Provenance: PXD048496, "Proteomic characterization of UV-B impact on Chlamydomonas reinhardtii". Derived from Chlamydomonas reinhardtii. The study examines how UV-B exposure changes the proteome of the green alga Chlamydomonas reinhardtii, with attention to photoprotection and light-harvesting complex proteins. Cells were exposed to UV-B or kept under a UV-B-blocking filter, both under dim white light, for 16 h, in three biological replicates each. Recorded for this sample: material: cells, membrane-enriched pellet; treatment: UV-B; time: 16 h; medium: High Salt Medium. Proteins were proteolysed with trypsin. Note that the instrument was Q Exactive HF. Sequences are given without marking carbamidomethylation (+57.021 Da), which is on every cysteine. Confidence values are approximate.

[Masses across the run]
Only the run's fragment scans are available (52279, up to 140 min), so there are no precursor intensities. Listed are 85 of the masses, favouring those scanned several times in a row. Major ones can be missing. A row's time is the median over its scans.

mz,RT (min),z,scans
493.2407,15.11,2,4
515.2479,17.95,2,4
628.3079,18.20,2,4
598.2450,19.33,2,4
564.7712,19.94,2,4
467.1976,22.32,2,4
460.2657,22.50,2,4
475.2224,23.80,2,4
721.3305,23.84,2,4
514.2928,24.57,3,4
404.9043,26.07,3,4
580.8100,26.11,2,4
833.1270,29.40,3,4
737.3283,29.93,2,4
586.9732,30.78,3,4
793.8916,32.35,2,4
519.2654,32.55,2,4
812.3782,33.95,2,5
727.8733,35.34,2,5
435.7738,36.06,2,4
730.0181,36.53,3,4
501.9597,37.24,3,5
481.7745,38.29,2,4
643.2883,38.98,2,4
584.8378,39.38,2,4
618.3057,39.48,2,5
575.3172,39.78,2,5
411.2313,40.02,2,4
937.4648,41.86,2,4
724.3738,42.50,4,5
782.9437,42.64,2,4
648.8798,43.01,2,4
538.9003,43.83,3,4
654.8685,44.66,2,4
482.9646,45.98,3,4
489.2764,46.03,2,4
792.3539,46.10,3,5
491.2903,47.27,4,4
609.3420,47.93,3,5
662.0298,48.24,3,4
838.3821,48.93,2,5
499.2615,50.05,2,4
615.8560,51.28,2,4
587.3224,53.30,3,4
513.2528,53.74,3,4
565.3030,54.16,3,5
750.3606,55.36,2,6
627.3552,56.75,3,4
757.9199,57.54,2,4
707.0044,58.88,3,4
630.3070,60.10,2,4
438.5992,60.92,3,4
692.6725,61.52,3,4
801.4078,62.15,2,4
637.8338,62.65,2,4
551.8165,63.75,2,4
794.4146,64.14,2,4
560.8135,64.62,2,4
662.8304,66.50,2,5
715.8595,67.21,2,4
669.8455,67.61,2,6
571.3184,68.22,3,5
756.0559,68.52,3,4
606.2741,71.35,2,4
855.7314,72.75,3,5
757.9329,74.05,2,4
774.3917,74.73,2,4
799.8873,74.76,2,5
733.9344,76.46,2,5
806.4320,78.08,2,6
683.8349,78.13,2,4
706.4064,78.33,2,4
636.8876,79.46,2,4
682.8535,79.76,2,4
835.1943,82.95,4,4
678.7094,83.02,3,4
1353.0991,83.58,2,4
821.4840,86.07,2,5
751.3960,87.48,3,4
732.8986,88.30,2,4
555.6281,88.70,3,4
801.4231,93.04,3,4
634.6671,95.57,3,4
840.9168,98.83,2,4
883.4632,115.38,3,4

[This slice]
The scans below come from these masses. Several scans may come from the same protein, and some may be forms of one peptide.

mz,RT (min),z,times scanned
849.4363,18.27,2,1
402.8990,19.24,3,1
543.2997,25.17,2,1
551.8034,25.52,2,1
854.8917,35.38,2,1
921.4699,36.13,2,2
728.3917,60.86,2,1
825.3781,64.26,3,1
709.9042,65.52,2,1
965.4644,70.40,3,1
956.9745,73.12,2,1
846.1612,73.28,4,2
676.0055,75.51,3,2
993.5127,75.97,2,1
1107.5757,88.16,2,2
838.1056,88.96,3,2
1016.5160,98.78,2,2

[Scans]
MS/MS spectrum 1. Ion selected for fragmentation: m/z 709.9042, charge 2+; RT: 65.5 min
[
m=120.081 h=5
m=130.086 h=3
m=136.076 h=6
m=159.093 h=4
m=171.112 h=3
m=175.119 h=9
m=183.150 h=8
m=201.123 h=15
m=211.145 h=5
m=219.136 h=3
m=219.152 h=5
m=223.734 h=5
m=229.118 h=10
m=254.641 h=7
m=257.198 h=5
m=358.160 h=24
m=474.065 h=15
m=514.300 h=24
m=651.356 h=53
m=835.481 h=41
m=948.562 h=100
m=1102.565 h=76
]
Likeliest peptide: DLELLLAHPELR
Match confidence: confident
Labelled peaks: y1 at 175.119 | y4 at 514.300 | y5 at 651.356 | y7 at 835.481 | y8 at 948.562 | b2 at 229.118 | b3 at 358.160 | a2 at 201.123

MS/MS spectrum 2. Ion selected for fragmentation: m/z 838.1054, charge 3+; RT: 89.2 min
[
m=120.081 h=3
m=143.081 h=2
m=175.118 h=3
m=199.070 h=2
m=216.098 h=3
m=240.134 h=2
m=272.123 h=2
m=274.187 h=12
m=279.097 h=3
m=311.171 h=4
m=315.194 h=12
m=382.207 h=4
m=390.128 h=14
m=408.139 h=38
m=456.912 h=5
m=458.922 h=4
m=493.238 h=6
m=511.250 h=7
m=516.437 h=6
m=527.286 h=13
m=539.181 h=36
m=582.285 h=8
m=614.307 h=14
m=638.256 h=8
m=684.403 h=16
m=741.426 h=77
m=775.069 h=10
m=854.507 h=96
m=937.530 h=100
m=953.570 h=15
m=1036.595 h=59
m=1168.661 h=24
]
Likeliest peptide: AAEPAAAATTDAGFVSQVIGPVVDVR
Match confidence: probable
Labelled peaks: y1 at 175.118 | y2 at 274.187 | y6 at 684.403 | y7 at 741.426 | y8 at 854.507 | y9 at 953.570 | y11 at 1168.661 | b2 at 143.081 | b3 at 272.123 | b6 at 511.250 | b7 at 582.285 | b6-H2O at 493.238 | int. SQ at 216.098 | int. PAA at 240.134 | int. PAAA at 311.171 | int. PAAAA at 382.207 | F immonium at 120.081

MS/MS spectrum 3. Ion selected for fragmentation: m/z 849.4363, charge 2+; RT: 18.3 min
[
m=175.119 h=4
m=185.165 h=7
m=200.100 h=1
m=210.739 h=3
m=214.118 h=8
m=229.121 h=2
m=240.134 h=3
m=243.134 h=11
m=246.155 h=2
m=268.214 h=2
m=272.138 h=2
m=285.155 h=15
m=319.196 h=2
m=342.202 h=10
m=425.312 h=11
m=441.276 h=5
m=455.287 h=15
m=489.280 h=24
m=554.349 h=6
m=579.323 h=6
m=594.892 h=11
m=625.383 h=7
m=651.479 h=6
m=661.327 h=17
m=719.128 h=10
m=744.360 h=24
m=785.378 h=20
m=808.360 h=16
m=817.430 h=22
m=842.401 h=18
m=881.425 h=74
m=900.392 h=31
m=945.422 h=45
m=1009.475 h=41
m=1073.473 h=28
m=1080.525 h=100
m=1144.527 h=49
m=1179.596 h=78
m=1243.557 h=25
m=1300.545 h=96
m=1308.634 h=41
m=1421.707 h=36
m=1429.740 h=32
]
Likeliest peptide: LVLEVAQHM[Oxidation]GDNTVR
Match confidence: confident
Labelled peaks: y1 at 175.119 | y4 at 489.280 | y6 at 661.327 | y7 at 808.360 | y8 at 945.422 | y9 at 1073.473 | y10 at 1144.527 | b4 at 455.287 | b5 at 554.349 | b6 at 625.383 | y7-CH4SO at 744.360 | y8-CH4SO at 881.425 | y9-CH4SO at 1009.475 | y10-CH4SO at 1080.525 | y12-CH4SO at 1308.634 | y13-CH4SO at 1421.707 | a2 at 185.165 | int. VLE at 342.202

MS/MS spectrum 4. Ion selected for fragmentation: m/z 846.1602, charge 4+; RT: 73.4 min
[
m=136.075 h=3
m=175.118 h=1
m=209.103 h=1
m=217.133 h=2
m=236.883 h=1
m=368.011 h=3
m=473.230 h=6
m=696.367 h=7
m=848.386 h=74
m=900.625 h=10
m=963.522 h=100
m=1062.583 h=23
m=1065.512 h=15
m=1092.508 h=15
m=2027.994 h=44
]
Likeliest peptide: AHPEVAENPFYVTGESYAGHYVPAVSSAIYR
Match confidence: probable
Labelled peaks: y1 at 175.118 | y6 at 696.367 | y9 at 963.522 | y10 at 1062.583 | y19 at 2027.994 | b2 at 209.103 | b8 at 848.386 | b10 at 1092.508 | Y immonium at 136.075

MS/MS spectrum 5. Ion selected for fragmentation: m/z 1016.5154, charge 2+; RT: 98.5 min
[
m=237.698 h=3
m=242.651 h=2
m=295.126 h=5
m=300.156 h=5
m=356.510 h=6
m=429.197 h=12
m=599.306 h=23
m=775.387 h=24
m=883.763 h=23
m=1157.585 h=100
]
Likeliest peptide: [Formyl]-SIAELGIYPAVDPLDSTSR
Match confidence: possible
Labelled peaks: y7 at 775.387 | y11 at 1157.585 | b3 at 300.156 | b4 at 429.197 | b6 at 599.306

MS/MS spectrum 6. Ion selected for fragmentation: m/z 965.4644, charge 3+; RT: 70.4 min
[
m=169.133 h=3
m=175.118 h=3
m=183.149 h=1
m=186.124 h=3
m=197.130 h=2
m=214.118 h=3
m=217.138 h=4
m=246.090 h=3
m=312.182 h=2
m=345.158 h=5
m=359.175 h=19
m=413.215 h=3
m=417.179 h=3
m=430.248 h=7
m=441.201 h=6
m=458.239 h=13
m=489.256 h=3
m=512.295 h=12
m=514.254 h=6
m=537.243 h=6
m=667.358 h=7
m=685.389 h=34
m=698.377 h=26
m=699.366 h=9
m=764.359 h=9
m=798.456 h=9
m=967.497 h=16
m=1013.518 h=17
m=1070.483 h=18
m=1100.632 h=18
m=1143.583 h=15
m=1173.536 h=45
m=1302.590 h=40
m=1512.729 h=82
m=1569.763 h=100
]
Likeliest peptide: IMNVIGEPVDEQGPIECSEVWSIHR
Match confidence: probable
Labelled peaks: y1 at 175.118 | y2 at 312.182 | y4 at 512.295 | y5 at 698.377 | y8 at 1013.518 | y9 at 1173.536 | y10 at 1302.590 | y12 at 1512.729 | y13 at 1569.763 | b3 at 359.175 | b4 at 458.239 | a2 at 217.138 | a4 at 430.248 | int. PV-CO at 169.133 | int. NV-CO at 186.124 | int. PV at 197.130 | int. NV at 214.118 | int. MN at 246.090 | int. MNV at 345.158 | int. EPVD at 441.201

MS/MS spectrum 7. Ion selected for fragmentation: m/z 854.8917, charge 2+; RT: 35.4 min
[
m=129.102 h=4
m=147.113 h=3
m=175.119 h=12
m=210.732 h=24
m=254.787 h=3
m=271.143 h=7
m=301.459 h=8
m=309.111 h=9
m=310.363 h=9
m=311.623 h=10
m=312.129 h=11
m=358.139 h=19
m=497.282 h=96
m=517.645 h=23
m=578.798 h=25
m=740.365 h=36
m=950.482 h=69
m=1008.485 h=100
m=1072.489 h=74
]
Likeliest peptide: CTLVYGQM[Oxidation]NEPPGAR
Match confidence: probable
Labelled peaks: y1 at 175.119 | y5 at 497.282 | y7 at 740.365 | y10 at 1072.489 | y10-CH4SO at 1008.485

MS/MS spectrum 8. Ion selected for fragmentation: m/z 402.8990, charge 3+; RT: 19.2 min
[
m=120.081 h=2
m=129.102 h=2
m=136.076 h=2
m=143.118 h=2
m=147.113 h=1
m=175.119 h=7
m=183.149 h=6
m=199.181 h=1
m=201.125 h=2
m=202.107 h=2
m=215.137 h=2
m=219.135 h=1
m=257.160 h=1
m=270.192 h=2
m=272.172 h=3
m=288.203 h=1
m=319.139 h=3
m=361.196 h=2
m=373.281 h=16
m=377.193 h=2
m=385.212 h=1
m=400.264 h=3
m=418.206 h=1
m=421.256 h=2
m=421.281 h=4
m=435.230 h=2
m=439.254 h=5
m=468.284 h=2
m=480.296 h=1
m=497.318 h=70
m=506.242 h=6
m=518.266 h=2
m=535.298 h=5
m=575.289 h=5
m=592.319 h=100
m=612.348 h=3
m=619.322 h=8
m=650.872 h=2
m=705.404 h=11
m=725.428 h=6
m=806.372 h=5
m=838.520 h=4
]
Likeliest peptide: GDVPLIDPPKR
Match confidence: confident
Labelled peaks: y1 at 175.119 | y3 at 400.264 | y4 at 497.318 | y5 at 612.348 | y6 at 725.428 | y7 at 838.520 | y8++ at 468.284 | y4-NH3 at 480.296 | int. PLID at 439.254

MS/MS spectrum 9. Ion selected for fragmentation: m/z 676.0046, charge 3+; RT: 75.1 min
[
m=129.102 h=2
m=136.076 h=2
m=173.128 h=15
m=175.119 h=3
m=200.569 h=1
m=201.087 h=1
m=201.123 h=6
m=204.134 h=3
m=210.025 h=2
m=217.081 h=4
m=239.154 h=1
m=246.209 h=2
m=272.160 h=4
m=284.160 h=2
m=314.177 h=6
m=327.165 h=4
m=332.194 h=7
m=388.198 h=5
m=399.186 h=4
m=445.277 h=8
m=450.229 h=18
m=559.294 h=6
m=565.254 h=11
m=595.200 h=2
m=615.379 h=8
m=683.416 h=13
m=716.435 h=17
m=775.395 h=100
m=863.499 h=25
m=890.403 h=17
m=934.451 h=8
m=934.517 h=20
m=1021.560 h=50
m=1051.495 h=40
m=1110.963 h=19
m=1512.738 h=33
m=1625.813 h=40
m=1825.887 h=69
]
Likeliest peptide: SIAELGIYPAVDPLDSTSR and a sodium ion in place of a proton (+21.982 Da), position not fixed by the fragments
Match confidence: possible
Labelled peaks: y1 at 175.119 | y4 at 450.229 | y5 at 565.254 | y7 at 775.395 | y7++ at 388.198 | y14 at 1512.738 | y15 at 1625.813 | y17 at 1825.887 | b2 at 201.123 | b3 at 272.160 | a2 at 173.128 | int. AE at 201.087 | Y immonium at 136.076

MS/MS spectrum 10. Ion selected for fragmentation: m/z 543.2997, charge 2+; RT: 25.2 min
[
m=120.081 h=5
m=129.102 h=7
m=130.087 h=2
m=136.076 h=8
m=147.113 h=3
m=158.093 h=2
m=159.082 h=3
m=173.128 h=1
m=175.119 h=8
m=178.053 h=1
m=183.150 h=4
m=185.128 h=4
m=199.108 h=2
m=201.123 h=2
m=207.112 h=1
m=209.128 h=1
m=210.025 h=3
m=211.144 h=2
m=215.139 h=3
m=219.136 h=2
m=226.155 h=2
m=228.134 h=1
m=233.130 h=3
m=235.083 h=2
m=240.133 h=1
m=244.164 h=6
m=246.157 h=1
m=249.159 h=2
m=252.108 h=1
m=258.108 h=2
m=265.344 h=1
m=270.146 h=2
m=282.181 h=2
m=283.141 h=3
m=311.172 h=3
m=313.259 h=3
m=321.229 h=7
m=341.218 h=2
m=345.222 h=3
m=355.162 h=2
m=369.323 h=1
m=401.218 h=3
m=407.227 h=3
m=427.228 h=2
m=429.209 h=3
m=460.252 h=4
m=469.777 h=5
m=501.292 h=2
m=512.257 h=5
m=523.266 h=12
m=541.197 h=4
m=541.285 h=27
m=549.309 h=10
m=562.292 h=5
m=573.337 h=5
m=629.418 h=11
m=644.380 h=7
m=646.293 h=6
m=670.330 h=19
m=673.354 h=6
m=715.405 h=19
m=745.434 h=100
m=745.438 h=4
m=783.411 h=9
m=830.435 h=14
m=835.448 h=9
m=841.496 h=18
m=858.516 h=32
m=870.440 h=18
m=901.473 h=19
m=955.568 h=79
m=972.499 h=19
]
Likeliest peptide: IAADAALDAVR
Match confidence: confident
Labelled peaks: y1 at 175.119 | y3 at 345.222 | y4 at 460.252 | y5 at 573.337 | y6 at 644.380 | y7 at 715.405 | y8 at 830.435 | y9 at 901.473 | y10 at 972.499 | b2 at 185.128 | y1-NH3 at 158.093

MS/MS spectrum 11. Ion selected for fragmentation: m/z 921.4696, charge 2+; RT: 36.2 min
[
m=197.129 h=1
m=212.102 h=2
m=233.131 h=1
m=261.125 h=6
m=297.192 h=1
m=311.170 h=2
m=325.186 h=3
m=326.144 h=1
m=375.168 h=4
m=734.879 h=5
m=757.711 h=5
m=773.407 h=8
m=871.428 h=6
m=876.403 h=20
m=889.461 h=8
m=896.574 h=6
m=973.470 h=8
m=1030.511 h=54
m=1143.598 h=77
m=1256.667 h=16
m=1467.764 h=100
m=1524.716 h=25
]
Likeliest peptide: M[Oxidation]LNPNIIGAEHYNIAR
Match confidence: probable
Labelled peaks: y6 at 773.407 | y8 at 973.470 | y9 at 1030.511 | y10 at 1143.598 | y11 at 1256.667 | y13 at 1467.764 | b2 at 261.125 | b3 at 375.168 | b2-CH4SO at 197.129 | b3-CH4SO at 311.170 | a2 at 233.131 | p-CH4SO++ at 889.461 | int. NP at 212.102 | int. LNP at 325.186 | int. NPN at 326.144

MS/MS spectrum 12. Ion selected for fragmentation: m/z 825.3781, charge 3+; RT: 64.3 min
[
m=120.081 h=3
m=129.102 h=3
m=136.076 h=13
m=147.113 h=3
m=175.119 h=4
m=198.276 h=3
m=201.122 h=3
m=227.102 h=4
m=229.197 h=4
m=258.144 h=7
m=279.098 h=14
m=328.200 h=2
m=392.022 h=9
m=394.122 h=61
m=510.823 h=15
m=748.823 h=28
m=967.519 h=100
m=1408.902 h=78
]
Likeliest peptide: YDDLPEM[Oxidation]AFYM[Oxidation]VGGIHEVVEK
Match confidence: possible
Labelled peaks: y1 at 147.113 | y9 at 967.519 | b2 at 279.098 | b3 at 394.122 | y1-H2O at 129.102 | y2-H2O at 258.144 | int. PE at 227.102 | F immonium at 120.081 | Y immonium at 136.076

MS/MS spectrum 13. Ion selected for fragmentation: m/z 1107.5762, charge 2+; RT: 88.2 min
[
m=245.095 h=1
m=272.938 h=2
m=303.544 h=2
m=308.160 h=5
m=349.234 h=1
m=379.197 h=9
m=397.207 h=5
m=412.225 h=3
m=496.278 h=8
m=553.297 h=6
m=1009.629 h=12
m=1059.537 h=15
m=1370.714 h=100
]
Likeliest peptide: [Formyl]-IPSAVGYQPTLATDLGGLQER
Match confidence: possible
Labelled peaks: y10 at 1059.537 | y13 at 1370.714 | b4 at 397.207 | b5 at 496.278 | b6 at 553.297 | b3-H2O at 308.160 | b4-H2O at 379.197

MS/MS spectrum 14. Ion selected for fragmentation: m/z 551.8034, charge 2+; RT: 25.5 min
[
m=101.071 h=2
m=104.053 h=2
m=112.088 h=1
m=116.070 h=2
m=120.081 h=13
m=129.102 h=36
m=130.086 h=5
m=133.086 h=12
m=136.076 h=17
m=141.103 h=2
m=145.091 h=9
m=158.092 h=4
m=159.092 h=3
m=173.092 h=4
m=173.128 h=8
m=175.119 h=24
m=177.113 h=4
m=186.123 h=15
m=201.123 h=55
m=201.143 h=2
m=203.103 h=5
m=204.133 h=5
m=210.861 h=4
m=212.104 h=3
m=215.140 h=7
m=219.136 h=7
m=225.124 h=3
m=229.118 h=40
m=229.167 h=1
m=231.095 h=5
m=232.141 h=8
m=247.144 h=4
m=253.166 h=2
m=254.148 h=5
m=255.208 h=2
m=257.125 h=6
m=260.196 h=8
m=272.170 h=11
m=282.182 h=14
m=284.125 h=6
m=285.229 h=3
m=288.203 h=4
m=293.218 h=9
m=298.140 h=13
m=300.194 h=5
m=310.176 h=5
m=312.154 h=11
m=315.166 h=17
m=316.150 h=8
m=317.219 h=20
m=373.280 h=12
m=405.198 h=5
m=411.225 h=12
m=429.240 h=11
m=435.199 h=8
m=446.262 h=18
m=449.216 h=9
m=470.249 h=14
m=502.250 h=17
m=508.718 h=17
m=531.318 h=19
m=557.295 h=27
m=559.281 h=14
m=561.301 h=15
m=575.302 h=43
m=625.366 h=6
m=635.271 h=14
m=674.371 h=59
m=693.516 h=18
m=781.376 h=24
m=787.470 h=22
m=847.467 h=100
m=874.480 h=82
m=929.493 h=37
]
Likeliest peptide: VESLVEEGKI
Match confidence: confident
Labelled peaks: y2 at 260.196 | y3 at 317.219 | y4 at 446.262 | y5 at 575.302 | y6 at 674.371 | y8 at 874.480 | b2 at 229.118 | b3 at 316.150 | b4 at 429.240 | y3-NH3 at 300.194 | y5-H2O at 557.295 | b3-H2O at 298.140 | b4-H2O at 411.225 | a2 at 201.123 | int. EGK at 315.166

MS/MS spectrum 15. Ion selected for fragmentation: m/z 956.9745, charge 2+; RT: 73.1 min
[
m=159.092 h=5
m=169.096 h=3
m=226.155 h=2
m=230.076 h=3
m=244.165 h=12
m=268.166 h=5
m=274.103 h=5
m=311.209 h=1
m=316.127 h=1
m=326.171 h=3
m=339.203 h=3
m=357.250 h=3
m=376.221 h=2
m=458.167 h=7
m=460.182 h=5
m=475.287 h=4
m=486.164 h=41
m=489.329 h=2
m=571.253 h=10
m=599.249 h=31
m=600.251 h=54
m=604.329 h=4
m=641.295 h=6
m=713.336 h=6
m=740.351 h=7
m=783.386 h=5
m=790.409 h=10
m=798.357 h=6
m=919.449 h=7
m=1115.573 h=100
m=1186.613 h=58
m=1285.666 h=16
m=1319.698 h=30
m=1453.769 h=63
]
Likeliest peptide: SGEWPAVAPVEWEVTGAK
Match confidence: confident
Labelled peaks: y4 at 376.221 | y5 at 475.287 | y6 at 604.329 | y7 at 790.409 | y8 at 919.449 | y10 at 1115.573 | y11 at 1186.613 | y12 at 1285.666 | y14 at 1453.769 | b3 at 274.103 | b4 at 460.182 | int. PA at 169.096 | int. PAV at 268.166 | int. EW at 316.127 | int. PVE at 326.171 | int. PAVA at 339.203 | int. PVEWE at 641.295 | W immonium at 159.092

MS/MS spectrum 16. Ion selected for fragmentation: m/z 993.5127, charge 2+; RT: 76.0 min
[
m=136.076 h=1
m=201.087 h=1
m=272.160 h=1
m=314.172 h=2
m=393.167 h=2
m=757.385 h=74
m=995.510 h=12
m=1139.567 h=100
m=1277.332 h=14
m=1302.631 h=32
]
Likeliest peptide: SIAELGIYPAVDPLD[Dehydrated]STSR
Match confidence: unlikely
Lower-ranked matches: SIAELGIYPAVDPLDSTS[Dehydrated]R - unlikely; SIAELGIYPAVDPLDS[Dehydrated]TSR - unlikely
Labelled peaks for the first candidate: y7 at 757.385 | y11 at 1139.567 | y12 at 1302.631 | b3 at 272.160 | int. AE at 201.087 | int. IAE at 314.172 | Y immonium at 136.076

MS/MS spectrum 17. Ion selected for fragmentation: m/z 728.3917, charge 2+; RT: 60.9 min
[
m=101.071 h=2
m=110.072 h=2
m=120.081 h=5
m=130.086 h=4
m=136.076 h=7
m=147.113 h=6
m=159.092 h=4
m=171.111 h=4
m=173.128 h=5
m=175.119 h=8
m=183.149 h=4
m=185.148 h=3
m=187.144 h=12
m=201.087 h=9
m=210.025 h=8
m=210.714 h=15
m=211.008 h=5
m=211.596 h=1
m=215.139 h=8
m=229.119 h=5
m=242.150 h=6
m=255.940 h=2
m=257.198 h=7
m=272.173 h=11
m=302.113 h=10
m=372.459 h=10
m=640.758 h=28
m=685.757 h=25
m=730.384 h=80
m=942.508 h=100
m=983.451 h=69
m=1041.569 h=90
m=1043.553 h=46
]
Likeliest peptide: TLAEVYAHWIPR
Match confidence: likely
Labelled peaks: y1 at 175.119 | y2 at 272.173 | y7 at 942.508 | y8 at 1041.569 | b2 at 215.139 | b7-H2O at 730.384 | a2 at 187.144 | int. AE at 201.087 | int. EV at 229.119 | H immonium at 110.072 | Y immonium at 136.076 | W immonium at 159.092

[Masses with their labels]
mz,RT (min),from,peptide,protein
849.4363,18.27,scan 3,LVLEVAQHM[Oxidation]GDNTVR,ATP2
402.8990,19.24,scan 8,GDVPLIDPPKR,Carboxypeptidase (A8J1Y2)
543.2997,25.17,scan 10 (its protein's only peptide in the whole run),IAADAALDAVR,Protein kinase domain-containing protein (A0A2K3CZ76) (rests on one peptide)
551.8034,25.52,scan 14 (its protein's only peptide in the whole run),VESLVEEGKI,petM (rests on one peptide)
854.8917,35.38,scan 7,CTLVYGQM[Oxidation]NEPPGAR,ATP2
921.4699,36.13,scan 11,M[Oxidation]LNPNIIGAEHYNIAR,ATP2
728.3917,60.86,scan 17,TLAEVYAHWIPR (uncertain),"UDP-glucose 6-dehydrogenase (A8J914), if the peptide is right"
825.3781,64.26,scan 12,YDDLPEM[Oxidation]AFYM[Oxidation]VGGIHEVVEK (uncertain),"ATP2, if the peptide is right"
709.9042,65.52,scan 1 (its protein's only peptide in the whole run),DLELLLAHPELR,Uncharacterized protein (A0A2K3DGW6) (rests on one peptide)
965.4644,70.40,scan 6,IMNVIGEPVDEQGPIECSEVWSIHR,ATP2
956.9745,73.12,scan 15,SGEWPAVAPVEWEVTGAK,Carboxypeptidase (A8J1Y2)
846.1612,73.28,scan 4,AHPEVAENPFYVTGESYAGHYVPAVSSAIYR,Carboxypeptidase (A8J1Y2)
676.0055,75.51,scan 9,"SIAELGIYPAVDPLDSTSR plus a sodium ion in place of a proton (+21.982 Da), site not determined (only a guess)","ATP2, if the peptide is right"
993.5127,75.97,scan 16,SIAELGIYPAVDPLD[Dehydrated]STSR (only a guess),"ATP2, if the peptide is right"
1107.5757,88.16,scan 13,[Formyl]-IPSAVGYQPTLATDLGGLQER (only a guess),"ATP2, if the peptide is right"
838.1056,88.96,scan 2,AAEPAAAATTDAGFVSQVIGPVVDVR,ATP2
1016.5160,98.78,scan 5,[Formyl]-SIAELGIYPAVDPLDSTSR (only a guess),"ATP2, if the peptide is right"

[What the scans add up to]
- Scans 2, 3, 6, 7 and 11: 5 peptides of ATP synthase subunit beta, mitochondrial (ATP2, P38482). These scans cover residues 26-51, 72-86, 121-145, 244-258 and 386-401 of its 574 residues. Scans 5, 9, 12, 13 and 16 may belong here too.
- Scans 4, 8 and 15: 3 peptides of Carboxypeptidase (CHLRE_06g279400v5, A8J1Y2). These scans cover residues 43-53, 170-200 and 396-413 of its 571 residues.